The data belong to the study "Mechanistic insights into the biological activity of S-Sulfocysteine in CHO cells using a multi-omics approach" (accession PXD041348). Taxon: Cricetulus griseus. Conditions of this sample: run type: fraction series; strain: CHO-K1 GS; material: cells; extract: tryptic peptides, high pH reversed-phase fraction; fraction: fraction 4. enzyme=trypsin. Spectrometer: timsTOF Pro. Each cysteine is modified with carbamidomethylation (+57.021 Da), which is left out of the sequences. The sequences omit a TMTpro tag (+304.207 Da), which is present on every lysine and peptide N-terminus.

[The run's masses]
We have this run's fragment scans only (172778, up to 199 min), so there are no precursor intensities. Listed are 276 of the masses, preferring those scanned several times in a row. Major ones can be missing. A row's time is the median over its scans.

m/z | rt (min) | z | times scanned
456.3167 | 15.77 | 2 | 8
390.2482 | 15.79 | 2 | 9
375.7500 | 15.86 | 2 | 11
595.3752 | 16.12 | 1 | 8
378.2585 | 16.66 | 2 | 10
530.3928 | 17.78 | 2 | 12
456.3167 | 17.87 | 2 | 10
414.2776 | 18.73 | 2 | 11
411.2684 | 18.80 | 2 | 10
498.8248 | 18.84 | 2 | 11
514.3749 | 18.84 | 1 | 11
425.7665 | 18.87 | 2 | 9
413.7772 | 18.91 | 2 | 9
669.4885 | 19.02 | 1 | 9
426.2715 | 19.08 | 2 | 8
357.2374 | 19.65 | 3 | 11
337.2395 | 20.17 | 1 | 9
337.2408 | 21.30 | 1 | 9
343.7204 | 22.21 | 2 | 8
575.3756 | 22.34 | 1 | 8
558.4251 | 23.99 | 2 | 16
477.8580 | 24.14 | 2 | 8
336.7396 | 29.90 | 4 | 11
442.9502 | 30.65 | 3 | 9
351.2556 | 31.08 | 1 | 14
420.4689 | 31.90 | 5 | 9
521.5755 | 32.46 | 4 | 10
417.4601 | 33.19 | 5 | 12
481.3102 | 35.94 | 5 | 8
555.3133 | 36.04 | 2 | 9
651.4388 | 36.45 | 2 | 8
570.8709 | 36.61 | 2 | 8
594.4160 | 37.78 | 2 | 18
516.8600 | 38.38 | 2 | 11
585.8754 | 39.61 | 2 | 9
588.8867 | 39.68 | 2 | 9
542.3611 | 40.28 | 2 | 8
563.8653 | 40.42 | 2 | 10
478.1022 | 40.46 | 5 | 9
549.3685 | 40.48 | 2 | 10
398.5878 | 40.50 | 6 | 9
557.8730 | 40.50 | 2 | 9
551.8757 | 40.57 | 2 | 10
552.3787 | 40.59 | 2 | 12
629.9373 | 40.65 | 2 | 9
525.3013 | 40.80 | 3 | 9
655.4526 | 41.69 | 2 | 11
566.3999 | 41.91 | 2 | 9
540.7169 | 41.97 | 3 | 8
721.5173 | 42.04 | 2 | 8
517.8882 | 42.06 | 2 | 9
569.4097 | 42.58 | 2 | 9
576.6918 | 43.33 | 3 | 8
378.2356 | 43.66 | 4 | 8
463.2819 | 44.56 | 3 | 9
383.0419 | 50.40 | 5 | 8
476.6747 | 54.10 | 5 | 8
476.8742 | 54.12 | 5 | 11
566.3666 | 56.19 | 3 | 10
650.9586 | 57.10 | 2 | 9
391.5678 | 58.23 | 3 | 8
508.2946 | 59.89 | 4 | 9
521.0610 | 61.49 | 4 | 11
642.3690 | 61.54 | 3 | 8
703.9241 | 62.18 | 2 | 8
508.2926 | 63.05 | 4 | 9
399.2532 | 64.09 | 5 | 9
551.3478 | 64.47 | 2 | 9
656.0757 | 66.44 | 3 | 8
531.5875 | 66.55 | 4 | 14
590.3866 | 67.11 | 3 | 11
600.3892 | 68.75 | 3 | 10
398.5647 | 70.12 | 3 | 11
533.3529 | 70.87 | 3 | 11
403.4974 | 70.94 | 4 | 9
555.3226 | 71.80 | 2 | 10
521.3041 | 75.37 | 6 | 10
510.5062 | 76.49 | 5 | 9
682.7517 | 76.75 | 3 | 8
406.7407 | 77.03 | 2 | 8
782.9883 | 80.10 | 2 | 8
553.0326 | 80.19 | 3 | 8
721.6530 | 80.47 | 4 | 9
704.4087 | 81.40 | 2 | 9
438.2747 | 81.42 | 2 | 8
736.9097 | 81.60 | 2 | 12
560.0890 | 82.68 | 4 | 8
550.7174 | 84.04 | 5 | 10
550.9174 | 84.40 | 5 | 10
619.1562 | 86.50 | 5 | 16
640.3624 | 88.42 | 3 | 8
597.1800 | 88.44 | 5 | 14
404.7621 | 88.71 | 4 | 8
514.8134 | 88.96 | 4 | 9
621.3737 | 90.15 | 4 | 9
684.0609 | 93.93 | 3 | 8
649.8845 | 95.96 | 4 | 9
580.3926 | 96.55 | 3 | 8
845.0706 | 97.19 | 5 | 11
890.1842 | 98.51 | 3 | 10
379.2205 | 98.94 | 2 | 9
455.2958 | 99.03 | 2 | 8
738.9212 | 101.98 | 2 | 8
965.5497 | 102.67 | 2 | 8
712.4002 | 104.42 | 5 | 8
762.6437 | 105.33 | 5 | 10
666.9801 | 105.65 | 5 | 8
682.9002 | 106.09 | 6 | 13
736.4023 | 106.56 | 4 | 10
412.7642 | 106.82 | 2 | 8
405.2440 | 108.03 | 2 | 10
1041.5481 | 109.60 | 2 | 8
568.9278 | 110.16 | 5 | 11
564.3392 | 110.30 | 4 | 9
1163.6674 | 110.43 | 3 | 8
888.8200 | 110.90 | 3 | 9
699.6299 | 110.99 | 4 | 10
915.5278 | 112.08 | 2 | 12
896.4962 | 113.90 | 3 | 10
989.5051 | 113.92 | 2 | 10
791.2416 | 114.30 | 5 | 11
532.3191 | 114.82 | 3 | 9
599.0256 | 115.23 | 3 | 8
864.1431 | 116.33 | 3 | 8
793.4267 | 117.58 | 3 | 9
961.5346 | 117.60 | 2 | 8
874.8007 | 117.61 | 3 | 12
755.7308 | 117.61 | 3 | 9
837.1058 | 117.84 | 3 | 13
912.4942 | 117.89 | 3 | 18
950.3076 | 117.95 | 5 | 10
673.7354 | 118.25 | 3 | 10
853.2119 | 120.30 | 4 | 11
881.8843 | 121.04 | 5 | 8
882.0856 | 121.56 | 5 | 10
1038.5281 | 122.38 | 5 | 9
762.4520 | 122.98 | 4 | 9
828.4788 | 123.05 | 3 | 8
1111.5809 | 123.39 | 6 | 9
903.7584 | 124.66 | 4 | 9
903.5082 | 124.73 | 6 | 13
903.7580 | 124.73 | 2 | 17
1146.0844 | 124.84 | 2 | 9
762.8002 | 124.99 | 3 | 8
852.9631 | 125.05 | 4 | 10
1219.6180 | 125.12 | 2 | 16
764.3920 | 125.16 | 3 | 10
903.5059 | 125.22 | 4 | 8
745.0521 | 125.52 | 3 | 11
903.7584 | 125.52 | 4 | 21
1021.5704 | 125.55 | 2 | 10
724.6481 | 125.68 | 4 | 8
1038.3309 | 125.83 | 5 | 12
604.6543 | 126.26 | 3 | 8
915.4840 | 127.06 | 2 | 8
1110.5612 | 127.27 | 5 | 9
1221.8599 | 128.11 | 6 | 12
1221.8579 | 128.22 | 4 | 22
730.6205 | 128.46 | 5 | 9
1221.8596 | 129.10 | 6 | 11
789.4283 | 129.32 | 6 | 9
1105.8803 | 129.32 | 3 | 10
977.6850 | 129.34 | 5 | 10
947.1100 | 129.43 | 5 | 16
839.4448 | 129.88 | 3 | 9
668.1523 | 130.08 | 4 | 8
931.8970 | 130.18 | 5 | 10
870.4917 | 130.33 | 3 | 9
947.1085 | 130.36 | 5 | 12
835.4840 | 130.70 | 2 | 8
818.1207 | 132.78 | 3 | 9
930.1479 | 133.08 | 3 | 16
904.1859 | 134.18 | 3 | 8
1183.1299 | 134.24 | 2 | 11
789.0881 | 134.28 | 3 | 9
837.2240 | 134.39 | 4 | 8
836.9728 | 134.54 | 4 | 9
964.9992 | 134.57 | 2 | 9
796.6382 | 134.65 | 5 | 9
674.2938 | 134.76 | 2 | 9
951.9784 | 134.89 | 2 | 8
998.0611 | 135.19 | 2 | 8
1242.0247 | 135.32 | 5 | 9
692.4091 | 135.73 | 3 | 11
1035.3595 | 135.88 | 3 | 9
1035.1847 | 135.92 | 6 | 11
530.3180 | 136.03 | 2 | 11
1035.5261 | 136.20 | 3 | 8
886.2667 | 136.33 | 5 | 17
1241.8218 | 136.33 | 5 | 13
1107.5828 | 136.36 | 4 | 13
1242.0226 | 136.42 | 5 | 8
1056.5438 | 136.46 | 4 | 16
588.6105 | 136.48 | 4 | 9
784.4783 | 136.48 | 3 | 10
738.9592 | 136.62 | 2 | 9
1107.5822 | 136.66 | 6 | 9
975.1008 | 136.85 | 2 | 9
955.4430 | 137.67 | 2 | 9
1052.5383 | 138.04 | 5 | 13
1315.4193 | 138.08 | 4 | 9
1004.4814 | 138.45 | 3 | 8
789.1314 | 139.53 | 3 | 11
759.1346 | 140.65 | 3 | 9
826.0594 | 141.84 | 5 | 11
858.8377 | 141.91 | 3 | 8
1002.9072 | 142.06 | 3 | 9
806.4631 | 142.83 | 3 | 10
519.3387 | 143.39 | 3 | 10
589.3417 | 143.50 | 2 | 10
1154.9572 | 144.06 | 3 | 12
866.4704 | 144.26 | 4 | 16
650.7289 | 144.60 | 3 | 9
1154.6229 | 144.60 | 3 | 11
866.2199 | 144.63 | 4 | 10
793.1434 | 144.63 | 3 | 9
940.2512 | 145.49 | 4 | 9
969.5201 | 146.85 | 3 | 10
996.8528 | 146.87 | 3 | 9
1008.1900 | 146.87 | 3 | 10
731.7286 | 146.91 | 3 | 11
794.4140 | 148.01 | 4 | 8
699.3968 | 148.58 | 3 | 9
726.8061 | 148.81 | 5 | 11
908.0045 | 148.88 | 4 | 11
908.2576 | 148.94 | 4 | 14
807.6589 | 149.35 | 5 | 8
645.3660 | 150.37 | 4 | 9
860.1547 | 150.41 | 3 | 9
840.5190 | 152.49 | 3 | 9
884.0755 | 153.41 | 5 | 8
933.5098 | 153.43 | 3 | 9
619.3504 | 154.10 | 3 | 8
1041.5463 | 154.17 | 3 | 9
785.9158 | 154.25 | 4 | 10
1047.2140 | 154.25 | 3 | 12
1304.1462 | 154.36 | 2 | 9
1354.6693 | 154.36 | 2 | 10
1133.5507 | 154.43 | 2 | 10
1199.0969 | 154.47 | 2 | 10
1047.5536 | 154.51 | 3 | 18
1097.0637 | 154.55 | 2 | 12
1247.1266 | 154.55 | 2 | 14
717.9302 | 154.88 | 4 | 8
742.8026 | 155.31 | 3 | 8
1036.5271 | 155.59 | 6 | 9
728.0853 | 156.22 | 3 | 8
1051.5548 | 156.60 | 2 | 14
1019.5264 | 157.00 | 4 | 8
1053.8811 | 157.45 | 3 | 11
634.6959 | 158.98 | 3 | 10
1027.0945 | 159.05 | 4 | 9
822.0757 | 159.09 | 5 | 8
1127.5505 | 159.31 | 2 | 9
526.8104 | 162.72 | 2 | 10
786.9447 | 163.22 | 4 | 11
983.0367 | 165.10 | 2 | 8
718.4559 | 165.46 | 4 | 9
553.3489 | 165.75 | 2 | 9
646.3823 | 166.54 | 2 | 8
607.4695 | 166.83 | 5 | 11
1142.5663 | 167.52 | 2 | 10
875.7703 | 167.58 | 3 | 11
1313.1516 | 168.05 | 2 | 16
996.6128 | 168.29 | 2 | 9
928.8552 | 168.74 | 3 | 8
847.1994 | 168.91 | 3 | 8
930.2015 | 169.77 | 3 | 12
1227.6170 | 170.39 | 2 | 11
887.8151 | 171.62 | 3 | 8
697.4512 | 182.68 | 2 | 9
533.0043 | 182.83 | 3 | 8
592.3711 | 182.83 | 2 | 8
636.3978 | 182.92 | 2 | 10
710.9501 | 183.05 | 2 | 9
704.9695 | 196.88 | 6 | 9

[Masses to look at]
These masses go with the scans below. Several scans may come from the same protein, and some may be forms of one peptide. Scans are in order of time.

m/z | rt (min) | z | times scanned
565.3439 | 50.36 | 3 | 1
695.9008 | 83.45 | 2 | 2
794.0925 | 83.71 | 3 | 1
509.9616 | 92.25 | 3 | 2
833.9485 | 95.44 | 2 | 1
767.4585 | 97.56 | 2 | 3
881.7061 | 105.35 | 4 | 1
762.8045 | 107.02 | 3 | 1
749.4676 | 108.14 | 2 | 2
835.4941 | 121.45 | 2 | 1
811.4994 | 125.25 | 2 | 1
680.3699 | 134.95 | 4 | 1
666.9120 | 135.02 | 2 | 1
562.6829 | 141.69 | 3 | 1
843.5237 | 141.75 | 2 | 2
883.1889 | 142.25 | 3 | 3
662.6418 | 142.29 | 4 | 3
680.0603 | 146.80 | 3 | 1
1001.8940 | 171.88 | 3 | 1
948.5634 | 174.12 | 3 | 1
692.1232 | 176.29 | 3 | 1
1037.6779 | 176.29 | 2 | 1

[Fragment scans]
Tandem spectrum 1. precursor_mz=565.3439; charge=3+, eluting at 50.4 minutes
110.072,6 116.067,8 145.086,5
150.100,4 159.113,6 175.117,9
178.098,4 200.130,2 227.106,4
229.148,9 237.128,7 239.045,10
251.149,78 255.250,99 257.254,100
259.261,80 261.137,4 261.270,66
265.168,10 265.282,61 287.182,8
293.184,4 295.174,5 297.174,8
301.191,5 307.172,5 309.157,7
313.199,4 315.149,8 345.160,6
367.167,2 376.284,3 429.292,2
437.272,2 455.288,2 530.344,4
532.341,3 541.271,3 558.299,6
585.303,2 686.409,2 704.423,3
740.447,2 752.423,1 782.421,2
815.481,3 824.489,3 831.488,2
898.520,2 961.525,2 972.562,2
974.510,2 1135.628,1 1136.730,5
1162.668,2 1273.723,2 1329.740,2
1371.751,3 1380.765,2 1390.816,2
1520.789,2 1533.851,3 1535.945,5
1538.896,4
Sequence: VQATKPQASR (90%)
Annotation: 175.117 y1 | 376.284 a1 | 532.341 b2 | 541.271 y5-NH3 | 558.299 y5 | 686.409 b4-H2O | 704.423 b4 | 1136.730 b5 | 1162.668 y8 | 1273.723 y9-NH3

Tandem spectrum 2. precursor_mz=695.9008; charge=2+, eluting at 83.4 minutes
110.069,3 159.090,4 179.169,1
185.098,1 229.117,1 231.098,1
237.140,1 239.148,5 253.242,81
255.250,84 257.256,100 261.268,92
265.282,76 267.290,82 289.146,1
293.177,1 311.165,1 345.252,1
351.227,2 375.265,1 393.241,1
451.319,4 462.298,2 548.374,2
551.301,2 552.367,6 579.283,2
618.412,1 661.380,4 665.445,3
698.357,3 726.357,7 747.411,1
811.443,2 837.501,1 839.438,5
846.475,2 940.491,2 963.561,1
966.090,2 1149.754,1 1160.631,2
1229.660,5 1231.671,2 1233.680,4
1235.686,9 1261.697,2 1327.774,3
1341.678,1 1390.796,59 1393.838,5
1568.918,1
Sequence: GGCFITK (90%)
Annotation: 451.319 y1 | 551.301 a3 | 552.367 y2 | 579.283 b3 | 665.445 y3 | 698.357 a4 | 726.357 b4 | 811.443 a5 | 839.438 b5 | 940.491 b6 | 1390.796 parent

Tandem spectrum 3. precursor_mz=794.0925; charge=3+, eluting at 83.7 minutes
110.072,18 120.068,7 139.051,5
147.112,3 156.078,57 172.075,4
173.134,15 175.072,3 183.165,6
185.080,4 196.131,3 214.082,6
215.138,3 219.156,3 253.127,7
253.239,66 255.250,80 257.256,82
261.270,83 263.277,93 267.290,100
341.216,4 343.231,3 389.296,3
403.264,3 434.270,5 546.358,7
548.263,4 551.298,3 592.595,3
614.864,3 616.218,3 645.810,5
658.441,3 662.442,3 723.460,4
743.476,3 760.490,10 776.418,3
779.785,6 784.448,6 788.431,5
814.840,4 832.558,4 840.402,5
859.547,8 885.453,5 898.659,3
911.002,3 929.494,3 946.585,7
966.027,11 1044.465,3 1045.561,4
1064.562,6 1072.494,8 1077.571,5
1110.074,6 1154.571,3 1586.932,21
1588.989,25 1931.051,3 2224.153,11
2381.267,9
Sequence: GAIITVSSGSCCKPTPH (60%)
Annotation: 110.072 Imm-H | 156.078 y1 | 253.127 y2 | 546.358 b3 | 645.810 y8++ | 760.490 b5 | 859.547 b6 | 946.585 b7 | 1064.562 b15++

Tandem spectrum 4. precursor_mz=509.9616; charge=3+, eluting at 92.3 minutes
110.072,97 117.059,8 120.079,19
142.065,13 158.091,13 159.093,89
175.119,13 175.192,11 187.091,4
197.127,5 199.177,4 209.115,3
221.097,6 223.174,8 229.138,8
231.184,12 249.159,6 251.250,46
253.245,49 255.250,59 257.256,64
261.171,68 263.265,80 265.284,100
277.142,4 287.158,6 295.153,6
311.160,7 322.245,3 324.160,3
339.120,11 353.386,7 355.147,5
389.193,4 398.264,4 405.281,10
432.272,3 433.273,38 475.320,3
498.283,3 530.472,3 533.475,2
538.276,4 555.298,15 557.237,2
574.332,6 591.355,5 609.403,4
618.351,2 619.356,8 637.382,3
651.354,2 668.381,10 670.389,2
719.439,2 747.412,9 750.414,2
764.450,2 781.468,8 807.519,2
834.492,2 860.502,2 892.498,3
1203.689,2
Sequence: QWQLLGSVHR (99%)
Annotation: 110.072 Imm-H | 158.091 y1-NH3 | 159.093 Imm-W | 175.119 y1 | 295.153 y2-NH3 | 405.281 a1 | 433.273 b1 | 498.283 y4 | 538.276 y5-NH3 | 555.298 y5 | 591.355 a2 | 619.356 b2 | 651.354 y6-NH3 | 668.381 y6 | 747.412 b3 | 764.450 y7-NH3 | 781.468 y7 | 860.502 b4 | 892.498 y8-NH3

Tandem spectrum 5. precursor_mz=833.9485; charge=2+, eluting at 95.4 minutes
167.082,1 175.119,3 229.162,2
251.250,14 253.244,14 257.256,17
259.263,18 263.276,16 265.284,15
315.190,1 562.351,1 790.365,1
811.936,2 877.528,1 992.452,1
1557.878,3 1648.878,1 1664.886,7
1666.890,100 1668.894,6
Sequence: GSIITTPCVVCR (90%)
Annotation: 175.119 y1 | 562.351 b3 | 790.365 y6 | 877.528 b6 | 992.452 y8 | 1666.890 parent

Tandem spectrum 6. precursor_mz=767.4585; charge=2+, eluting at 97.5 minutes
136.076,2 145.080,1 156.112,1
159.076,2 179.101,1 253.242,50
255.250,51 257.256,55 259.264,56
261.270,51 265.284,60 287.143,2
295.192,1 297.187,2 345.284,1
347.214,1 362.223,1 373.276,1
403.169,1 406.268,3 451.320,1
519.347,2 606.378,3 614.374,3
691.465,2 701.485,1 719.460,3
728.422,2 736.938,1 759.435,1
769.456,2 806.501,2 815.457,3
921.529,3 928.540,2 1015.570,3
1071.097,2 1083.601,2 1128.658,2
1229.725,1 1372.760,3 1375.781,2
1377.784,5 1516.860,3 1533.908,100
Sequence: TISLSNYK (90%)
Annotation: 136.076 Imm-Y | 406.268 b1 | 451.320 y1 | 519.347 b2 | 606.378 b3 | 614.374 y2 | 691.465 a4 | 719.460 b4 | 728.422 y3 | 806.501 b5 | 815.457 y4 | 928.540 y5 | 1015.570 y6 | 1083.601 b7 | 1128.658 y7 | 1533.908 parent

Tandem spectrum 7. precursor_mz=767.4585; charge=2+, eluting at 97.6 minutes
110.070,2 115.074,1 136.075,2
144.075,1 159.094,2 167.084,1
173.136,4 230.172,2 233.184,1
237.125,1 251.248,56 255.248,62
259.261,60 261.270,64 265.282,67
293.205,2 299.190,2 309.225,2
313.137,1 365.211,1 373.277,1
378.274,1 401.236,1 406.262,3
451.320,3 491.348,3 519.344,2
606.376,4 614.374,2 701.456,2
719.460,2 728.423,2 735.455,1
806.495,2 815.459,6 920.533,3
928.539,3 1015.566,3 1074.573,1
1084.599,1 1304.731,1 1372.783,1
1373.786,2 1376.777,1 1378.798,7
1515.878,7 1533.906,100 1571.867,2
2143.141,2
Same precursor as scan 6 and at about the same time. Recurring here: scan 6's b4, b5, y1, y2, y3, y4, y5 and y6.
Sequence: TISLSNYK (90%)
Annotation: 136.075 Imm-Y | 406.262 b1 | 451.320 y1 | 491.348 a2 | 519.344 b2 | 606.376 b3 | 614.374 y2 | 701.456 b4-H2O | 719.460 b4 | 728.423 y3 | 806.495 b5 | 815.459 y4 | 920.533 b6 | 928.539 y5 | 1015.566 y6 | 1533.906 parent

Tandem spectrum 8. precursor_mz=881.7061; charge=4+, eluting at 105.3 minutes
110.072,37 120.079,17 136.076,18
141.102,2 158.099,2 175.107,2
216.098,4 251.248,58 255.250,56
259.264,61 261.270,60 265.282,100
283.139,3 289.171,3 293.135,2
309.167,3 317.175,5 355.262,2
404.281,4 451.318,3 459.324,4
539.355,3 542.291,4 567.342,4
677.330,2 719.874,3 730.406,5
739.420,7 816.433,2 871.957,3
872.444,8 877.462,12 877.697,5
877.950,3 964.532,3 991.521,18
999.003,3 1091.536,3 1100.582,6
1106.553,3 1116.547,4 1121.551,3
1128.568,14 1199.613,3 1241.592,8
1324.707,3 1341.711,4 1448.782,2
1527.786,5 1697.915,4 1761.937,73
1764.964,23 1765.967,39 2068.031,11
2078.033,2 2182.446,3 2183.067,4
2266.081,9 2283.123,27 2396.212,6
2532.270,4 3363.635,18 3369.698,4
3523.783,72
Sequence: VYYFNHITNASQWERPSGGSSVGGSSK (99%)
Annotation: 110.072 Imm-H | 120.079 Imm-F | 136.076 Imm-Y | 404.281 b1 | 451.318 y1 | 539.355 a2 | 567.342 b2 | 719.874 b9-H2O++ | 730.406 b3 | 739.420 y5 | 871.957 b12++ | 877.462 b4 | 991.521 b5 | 999.003 y17++ | 1091.536 y19++ | 1100.582 a6 | 1128.568 b6 | 1199.613 b17++ | 1324.707 b8-H2O | 1448.782 y13-H2O | 1527.786 b10 | 2068.031 y18 | 2266.081 y20-NH3 | 2283.123 y20 | 2396.212 y21 | 3523.783 parent

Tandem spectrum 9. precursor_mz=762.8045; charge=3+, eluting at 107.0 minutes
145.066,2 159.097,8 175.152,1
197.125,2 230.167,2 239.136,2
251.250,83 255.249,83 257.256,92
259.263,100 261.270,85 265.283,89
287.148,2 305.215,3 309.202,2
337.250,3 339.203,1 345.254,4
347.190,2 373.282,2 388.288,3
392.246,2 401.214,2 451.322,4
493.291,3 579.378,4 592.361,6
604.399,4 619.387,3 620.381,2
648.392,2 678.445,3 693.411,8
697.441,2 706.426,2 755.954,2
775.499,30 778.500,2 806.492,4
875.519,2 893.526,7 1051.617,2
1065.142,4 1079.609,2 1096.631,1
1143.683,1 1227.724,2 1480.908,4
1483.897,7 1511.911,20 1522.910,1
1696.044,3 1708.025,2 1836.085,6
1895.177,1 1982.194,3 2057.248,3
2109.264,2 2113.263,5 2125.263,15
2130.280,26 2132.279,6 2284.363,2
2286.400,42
Sequence: STVTLSWKPVQK (90%)
Annotation: 305.215 tag ion | 392.246 b1 | 451.322 y1 | 493.291 b2 | 579.378 y2 | 592.361 b3 | 604.399 y5++ | 678.445 y3 | 693.411 b4 | 697.441 y6++ | 775.499 y4 | 778.500 a5 | 806.492 b5 | 875.519 b6-H2O | 893.526 b6 | 1079.609 b7 | 1480.908 y7 | 1511.911 b8 | 1708.025 b10 | 1836.085 b11 | 1895.177 y11 | 2286.400 parent

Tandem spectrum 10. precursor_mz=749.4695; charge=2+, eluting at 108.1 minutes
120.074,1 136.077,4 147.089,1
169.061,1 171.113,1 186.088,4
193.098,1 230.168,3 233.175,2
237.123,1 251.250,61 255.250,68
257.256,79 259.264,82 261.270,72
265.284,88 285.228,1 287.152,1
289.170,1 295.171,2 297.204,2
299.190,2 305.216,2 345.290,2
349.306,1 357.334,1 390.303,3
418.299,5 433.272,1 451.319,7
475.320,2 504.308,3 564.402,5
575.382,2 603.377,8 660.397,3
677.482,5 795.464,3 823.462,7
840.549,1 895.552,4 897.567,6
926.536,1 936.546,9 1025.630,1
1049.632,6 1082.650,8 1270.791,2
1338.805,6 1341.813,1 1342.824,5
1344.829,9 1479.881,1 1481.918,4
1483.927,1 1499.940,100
Sequence: QAVPLFSK (55%)
Annotation: 305.216 tag ion | 433.272 b1 | 451.319 y1 | 504.308 b2 | 575.382 a3 | 603.377 b3 | 895.552 y5

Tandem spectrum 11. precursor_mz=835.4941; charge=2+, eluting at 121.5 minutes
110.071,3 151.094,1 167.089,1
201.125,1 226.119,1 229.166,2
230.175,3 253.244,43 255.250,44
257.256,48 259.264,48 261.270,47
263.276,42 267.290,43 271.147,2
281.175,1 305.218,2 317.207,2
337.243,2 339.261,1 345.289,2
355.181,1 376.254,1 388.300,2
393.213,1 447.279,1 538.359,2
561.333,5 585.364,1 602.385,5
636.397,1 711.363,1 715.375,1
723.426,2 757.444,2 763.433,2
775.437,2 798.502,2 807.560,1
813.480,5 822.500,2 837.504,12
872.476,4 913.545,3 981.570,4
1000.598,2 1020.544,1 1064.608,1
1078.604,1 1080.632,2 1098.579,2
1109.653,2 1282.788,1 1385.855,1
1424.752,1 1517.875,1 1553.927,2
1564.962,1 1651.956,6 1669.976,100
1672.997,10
Sequence: AANPVDFLSK (90%)
Annotation: 376.254 b1 | 538.359 y2 | 561.333 b3 | 757.444 b5 | 798.502 y4 | 872.476 b6 | 913.545 y5 | 1109.653 y7 | 1669.976 parent

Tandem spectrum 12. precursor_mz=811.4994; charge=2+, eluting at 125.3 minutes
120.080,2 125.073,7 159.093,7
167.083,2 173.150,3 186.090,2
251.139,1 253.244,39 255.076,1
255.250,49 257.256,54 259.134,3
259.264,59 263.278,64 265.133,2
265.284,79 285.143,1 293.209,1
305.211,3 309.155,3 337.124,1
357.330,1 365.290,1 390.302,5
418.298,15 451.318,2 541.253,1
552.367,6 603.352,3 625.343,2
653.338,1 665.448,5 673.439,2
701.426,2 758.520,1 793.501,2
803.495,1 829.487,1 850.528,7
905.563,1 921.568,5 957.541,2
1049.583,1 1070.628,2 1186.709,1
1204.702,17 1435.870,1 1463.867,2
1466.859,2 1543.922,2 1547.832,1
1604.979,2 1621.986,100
Sequence: LPWAGQLTK (90%)
Annotation: 159.093 Imm-W | 305.211 tag ion | 390.302 a1 | 418.298 b1 | 451.318 y1 | 552.367 y2 | 665.448 y3 | 673.439 a3 | 701.426 b3 | 793.501 y4 | 829.487 b5 | 850.528 y5 | 921.568 y6 | 957.541 b6 | 1070.628 b7 | 1204.702 y8 | 1621.986 parent

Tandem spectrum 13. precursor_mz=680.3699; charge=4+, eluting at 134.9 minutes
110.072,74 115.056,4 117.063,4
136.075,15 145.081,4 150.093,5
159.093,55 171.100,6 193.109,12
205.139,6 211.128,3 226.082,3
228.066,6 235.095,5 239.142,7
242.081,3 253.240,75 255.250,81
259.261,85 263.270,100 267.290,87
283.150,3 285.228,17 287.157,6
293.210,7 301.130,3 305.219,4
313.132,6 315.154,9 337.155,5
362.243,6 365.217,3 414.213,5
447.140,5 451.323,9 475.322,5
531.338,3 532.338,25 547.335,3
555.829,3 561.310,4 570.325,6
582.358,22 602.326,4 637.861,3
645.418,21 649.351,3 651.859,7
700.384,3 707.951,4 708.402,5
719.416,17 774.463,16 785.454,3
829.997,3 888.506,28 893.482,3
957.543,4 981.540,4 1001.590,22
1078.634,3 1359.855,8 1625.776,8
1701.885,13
Sequence: GIGIENIHYLNDGLWHMK (99%)
Annotation: 110.072 Imm-H | 136.075 Imm-Y | 159.093 Imm-W | 414.213 IHY internal | 451.323 y1 | 475.322 b2 | 532.338 b3 | 561.310 b8-NH3++ | 582.358 y2 | 645.418 b4 | 719.416 y3 | 774.463 b5 | 888.506 b6 | 1001.590 b7

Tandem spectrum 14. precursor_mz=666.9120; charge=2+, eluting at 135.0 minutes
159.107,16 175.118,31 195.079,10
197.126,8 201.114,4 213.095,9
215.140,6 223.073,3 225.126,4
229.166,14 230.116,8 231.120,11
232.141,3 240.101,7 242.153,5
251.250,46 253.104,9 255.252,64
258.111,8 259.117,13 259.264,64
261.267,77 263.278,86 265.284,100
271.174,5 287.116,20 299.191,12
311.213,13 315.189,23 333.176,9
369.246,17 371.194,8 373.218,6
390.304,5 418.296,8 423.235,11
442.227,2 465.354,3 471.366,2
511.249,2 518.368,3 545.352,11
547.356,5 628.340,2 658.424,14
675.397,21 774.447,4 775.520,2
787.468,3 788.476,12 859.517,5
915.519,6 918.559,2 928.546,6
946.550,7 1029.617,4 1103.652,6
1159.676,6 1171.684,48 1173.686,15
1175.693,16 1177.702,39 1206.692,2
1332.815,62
Sequence: LQELASVLR (90%)
Annotation: 175.118 y1 | 271.174 y2-NH3 | 390.304 a1 | 418.296 b1 | 658.424 y6 | 675.397 b3 | 787.468 y7 | 788.476 b4 | 859.517 b5 | 915.519 y8 | 918.559 a6 | 928.546 b6-H2O | 946.550 b6 | 1332.815 parent

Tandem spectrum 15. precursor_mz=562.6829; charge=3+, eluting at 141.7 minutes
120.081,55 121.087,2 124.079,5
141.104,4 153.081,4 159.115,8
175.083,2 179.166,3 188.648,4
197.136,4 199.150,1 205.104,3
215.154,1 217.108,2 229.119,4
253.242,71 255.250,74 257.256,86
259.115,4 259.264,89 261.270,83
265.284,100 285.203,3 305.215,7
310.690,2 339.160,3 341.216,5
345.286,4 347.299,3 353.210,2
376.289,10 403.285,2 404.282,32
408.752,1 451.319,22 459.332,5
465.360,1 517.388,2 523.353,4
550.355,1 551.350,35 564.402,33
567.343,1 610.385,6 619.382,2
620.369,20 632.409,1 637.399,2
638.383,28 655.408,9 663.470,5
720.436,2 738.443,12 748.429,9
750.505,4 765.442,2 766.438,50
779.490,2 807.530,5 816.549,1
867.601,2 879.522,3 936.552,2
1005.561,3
Sequence: VFSQLGSVLK (99%)
Annotation: 120.081 Imm-F | 305.215 tag ion | 376.289 a1 | 404.282 b1 | 451.319 y1 | 523.353 a2 | 551.350 b2 | 564.402 y2 | 610.385 a3 | 620.369 b3-H2O | 638.383 b3 | 663.470 y3 | 738.443 a4 | 748.429 b4-H2O | 750.505 y4 | 766.438 b4 | 807.530 y5 | 879.522 b5 | 936.552 b6 | 1005.561 b7-H2O

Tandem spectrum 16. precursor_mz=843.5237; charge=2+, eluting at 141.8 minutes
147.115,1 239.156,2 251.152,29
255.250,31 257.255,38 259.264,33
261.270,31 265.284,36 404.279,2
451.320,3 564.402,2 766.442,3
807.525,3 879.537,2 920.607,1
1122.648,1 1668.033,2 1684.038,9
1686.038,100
The same neutral mass as scan 15, in a different charge state and at about the same time. Shared peaks include scan 15's b1, b4, y1, y2 and y5.
Sequence: VFSQLGSVLK (90%)
Annotation: 404.279 b1 | 451.320 y1 | 564.402 y2 | 766.442 b4 | 807.525 y5 | 920.607 y6 | 1122.648 b8 | 1686.038 parent

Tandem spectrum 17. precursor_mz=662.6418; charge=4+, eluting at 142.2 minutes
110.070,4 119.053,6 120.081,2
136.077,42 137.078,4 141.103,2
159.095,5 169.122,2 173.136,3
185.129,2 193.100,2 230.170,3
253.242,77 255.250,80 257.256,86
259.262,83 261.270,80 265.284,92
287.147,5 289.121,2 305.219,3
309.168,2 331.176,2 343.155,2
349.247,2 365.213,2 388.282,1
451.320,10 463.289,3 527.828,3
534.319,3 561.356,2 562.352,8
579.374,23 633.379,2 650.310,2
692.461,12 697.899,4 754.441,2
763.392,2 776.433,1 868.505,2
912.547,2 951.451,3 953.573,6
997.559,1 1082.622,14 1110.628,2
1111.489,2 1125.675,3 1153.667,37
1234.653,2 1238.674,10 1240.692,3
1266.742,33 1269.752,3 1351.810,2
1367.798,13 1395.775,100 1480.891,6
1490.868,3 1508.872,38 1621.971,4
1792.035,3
Sequence: SKEEALELINGYIQK (99%)
Annotation: 136.077 Imm-Y | 451.320 y1 | 562.352 y2-NH3 | 579.374 y2 | 692.461 y3 | 868.505 b10++ | 912.547 y5 | 953.573 b3 | 1082.622 b4 | 1125.675 a5 | 1153.667 b5 | 1266.742 b6 | 1367.798 a7 | 1395.775 b7 | 1490.868 b8-H2O | 1508.872 b8 | 1621.971 b9

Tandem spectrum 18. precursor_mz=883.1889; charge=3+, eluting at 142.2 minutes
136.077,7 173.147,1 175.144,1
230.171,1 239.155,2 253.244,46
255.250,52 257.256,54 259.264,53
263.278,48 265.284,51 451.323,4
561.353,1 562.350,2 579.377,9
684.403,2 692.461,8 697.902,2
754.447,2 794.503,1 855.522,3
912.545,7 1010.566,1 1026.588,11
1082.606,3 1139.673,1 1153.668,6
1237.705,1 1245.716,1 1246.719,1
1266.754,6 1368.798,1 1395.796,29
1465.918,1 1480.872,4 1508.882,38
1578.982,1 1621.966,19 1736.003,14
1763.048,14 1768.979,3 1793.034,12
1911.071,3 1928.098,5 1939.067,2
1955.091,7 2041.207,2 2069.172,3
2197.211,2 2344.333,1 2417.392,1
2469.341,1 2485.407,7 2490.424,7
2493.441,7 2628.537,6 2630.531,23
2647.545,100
Same neutral mass as scan 17, at another charge and at about the same time. Shared peaks include that scan's b6, b7, b8, b9, y1, y2, y3 and y5.
Sequence: SKEEALELINGYIQK (99%)
Annotation: 136.077 Imm-Y | 451.323 y1 | 562.350 y2-NH3 | 579.377 y2 | 692.461 y3 | 855.522 y4 | 912.545 y5 | 1026.588 y6 | 1139.673 y7 | 1153.668 b5 | 1266.754 b6 | 1395.796 b7 | 1508.882 b8 | 1621.966 b9 | 1736.003 b10 | 1793.034 b11 | 1939.067 b12-NH3 | 2069.172 b13 | 2647.545 parent

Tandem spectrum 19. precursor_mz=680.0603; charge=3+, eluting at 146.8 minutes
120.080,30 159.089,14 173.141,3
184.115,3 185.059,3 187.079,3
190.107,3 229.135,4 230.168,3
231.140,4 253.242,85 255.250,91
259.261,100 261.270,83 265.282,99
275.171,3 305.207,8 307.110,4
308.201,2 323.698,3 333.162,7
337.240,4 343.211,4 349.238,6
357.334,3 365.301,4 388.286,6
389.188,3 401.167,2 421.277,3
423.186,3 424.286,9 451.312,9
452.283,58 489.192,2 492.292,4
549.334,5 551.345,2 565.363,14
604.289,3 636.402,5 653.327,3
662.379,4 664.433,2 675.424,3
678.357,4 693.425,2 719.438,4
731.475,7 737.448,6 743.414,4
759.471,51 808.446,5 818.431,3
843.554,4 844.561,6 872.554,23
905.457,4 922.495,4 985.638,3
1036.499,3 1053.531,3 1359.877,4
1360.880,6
Sequence: FPPLIIMNENNK (99%)
Annotation: 120.080 Imm-F | 421.277 PPLI internal | 424.286 a1 | 452.283 b1 | 549.334 b2 | 565.363 y2 | 662.379 y3-NH3 | 731.475 a4 | 759.471 b4 | 808.446 y4 | 844.561 a5 | 872.554 b5 | 905.457 y5-NH3 | 922.495 y5 | 985.638 b6 | 1036.499 y6-NH3 | 1053.531 y6

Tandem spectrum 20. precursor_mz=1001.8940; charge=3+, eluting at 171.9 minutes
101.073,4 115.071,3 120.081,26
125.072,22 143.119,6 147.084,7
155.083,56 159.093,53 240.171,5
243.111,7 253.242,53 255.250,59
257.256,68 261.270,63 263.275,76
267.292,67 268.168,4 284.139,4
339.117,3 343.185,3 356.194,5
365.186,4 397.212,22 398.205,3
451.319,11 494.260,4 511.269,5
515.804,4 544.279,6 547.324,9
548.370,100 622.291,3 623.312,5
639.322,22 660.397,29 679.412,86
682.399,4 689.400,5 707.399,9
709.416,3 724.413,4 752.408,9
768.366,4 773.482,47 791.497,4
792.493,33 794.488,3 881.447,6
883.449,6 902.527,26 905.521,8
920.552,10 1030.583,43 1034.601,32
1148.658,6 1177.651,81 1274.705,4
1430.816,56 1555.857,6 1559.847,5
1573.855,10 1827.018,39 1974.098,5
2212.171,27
Sequence: NQLIEQFPGIEPWLNQIMPK (99%)
Annotation: 120.081 Imm-F | 155.083 PG internal | 159.093 Imm-W | 284.139 PW internal | 356.194 LNQ internal | 451.319 y1 | 494.260 PGIEP internal | 511.269 PWLN internal | 547.324 b2 | 548.370 y2 | 639.322 PWLNQ internal | 660.397 b3 | 679.412 y3 | 707.399 y9-NH3++ | 752.408 PWLNQI internal | 773.482 b4 | 792.493 y4 | 902.527 b5 | 920.552 y5 | 1030.583 b6 | 1034.601 y6 | 1177.651 b7 | 1274.705 b8 | 1430.816 y9 | 1555.857 b11-H2O | 1559.847 y10 | 1573.855 b11 | 1827.018 y13 | 1974.098 y14 | 2212.171 b16

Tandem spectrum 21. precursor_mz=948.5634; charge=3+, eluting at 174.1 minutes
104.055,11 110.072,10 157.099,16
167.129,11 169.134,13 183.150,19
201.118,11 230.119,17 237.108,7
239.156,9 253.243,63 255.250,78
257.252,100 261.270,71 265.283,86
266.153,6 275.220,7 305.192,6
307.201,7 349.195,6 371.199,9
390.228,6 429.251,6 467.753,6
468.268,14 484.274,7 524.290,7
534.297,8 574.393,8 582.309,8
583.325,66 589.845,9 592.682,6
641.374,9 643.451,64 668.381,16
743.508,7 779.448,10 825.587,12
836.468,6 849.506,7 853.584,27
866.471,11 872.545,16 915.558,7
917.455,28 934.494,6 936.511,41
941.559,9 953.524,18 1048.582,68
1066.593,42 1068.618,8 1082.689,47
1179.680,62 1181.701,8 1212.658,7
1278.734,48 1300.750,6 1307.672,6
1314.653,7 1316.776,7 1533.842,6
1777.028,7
Sequence: FMPVSSLIVGVDLVPIKPLPN (90%)
Annotation: 104.055 Imm-M | 484.274 PVSSL internal | 583.325 b2 | 643.451 PIK internal | 779.448 b4 | 853.584 PIKPL internal | 866.471 b5 | 872.545 y5 | 953.524 b6 | 1048.582 b7-H2O | 1066.593 b7 | 1082.689 y7 | 1179.680 b8 | 1278.734 b9

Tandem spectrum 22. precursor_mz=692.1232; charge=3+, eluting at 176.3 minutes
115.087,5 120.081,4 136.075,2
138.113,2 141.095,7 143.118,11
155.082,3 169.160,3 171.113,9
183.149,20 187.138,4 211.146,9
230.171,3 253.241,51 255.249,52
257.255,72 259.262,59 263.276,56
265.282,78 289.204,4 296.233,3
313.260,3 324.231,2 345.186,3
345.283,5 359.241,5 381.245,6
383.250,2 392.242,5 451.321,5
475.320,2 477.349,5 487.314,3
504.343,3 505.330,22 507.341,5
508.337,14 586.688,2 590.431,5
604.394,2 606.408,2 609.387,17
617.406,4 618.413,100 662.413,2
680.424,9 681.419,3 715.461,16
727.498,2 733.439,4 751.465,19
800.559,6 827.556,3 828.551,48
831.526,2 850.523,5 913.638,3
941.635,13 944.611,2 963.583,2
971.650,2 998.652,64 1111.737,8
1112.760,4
Sequence: SLIPLLGLLVAATGK (99%)
Annotation: 143.118 LG-CO internal | 171.113 LG internal | 392.242 b1 | 451.321 y1 | 487.314 b2-H2O | 505.330 b2 | 508.337 y2 | 609.387 y3 | 618.413 b3 | 662.413 y4-H2O | 680.424 y4 | 715.461 b4 | 733.439 y5-H2O | 751.465 y5 | 800.559 a5 | 828.551 b5 | 850.523 y6 | 913.638 a6 | 941.635 b6 | 998.652 b7 | 1111.737 b8

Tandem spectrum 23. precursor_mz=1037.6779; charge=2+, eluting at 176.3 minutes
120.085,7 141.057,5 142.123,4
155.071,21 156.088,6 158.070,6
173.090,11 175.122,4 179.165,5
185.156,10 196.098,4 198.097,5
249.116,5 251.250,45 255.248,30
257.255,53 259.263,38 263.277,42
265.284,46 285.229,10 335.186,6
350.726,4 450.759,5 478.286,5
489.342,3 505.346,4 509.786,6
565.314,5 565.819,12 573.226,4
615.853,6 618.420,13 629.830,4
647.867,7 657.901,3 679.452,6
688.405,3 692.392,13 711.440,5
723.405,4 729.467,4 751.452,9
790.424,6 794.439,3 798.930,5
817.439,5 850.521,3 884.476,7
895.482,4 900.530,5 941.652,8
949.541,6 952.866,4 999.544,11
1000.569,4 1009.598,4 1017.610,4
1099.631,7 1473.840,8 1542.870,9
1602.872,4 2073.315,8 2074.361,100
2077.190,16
Same neutral mass as scan 22, in a different charge state and at about the same time. Shared peaks include that scan's b3, b6, y5 and y6.
Sequence: SLIPLLGLLVAATGK (90%)
Annotation: 618.420 b3 | 751.452 y5 | 850.521 y6 | 941.652 b6 | 2074.361 parent

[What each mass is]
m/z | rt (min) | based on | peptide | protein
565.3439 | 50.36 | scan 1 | VQATKPQASR | Ftsj3
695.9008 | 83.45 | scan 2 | GGCFITK | Ftsj3
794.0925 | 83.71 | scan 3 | GAIITVSSGSCCKPTPH (uncertain) | Hsdl1, if the peptide is right
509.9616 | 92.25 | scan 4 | QWQLLGSVHR | Pbxip1
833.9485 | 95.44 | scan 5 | GSIITTPCVVCR | Dnaja3
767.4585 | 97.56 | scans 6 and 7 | TISLSNYK | ND5
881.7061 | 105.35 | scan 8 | VYYFNHITNASQWERPSGGSSVGGSSK | Peptidyl-prolyl cis-trans isomerase (G3H6F2)
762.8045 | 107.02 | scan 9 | STVTLSWKPVQK | Api5
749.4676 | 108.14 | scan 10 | QAVPLFSK (uncertain) | Api5, if the peptide is right
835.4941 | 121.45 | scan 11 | AANPVDFLSK | Ftsj3
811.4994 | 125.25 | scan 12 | LPWAGQLTK | Pbxip1
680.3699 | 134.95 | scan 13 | GIGIENIHYLNDGLWHMK | Mcts1
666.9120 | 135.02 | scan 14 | LQELASVLR | Pbxip1
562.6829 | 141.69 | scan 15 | VFSQLGSVLK | Ndufaf7
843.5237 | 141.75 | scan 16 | VFSQLGSVLK | Ndufaf7
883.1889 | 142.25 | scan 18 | SKEEALELINGYIQK | Peptidyl-prolyl cis-trans isomerase (G3H6F2)
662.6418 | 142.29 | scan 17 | SKEEALELINGYIQK | Peptidyl-prolyl cis-trans isomerase (G3H6F2)
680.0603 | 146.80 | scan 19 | FPPLIIMNENNK | ND5
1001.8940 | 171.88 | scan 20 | NQLIEQFPGIEPWLNQIMPK | Mcts1
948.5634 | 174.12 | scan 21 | FMPVSSLIVGVDLVPIKPLPN | Ftsj3
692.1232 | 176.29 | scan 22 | SLIPLLGLLVAATGK | ND5
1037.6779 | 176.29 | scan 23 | SLIPLLGLLVAATGK | ND5

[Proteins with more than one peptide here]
- Scans 1, 2, 11 and 21: 4 peptides of pre-rRNA processing protein FTSJ3 (Ftsj3, G3HCU9). These scans cover residues 65-85, 151-157, 178-187 and 260-269 of its 830 residues.
- Scans 4, 12 and 14: 3 peptides of Pre-B-cell leukemia transcription factor-interacting protein 1 isoform X1 (Pbxip1, A0A9J7J9V7). These scans cover residues 401-410, 686-694 and 700-708 of its 805 residues.
- Scans 6, 7, 19, 22 and 23: 3 peptides of NADH-ubiquinone oxidoreductase chain 5 (ND5, C9VZQ4). These scans cover residues 208-222, 436-447 and 564-571 of its 606 residues.
- Scans 8, 17 and 18: 2 peptides of Peptidyl-prolyl cis-trans isomerase (I79_005909, G3H6F2). These scans cover residues 99-125 and 160-174 of its 242 residues.
- Scans 13 and 20: 2 peptides of Malignant T-cell-amplified sequence (Mcts1, A0A3L7H1Q9). These scans cover residues 28-47 and 162-179 of its 182 residues.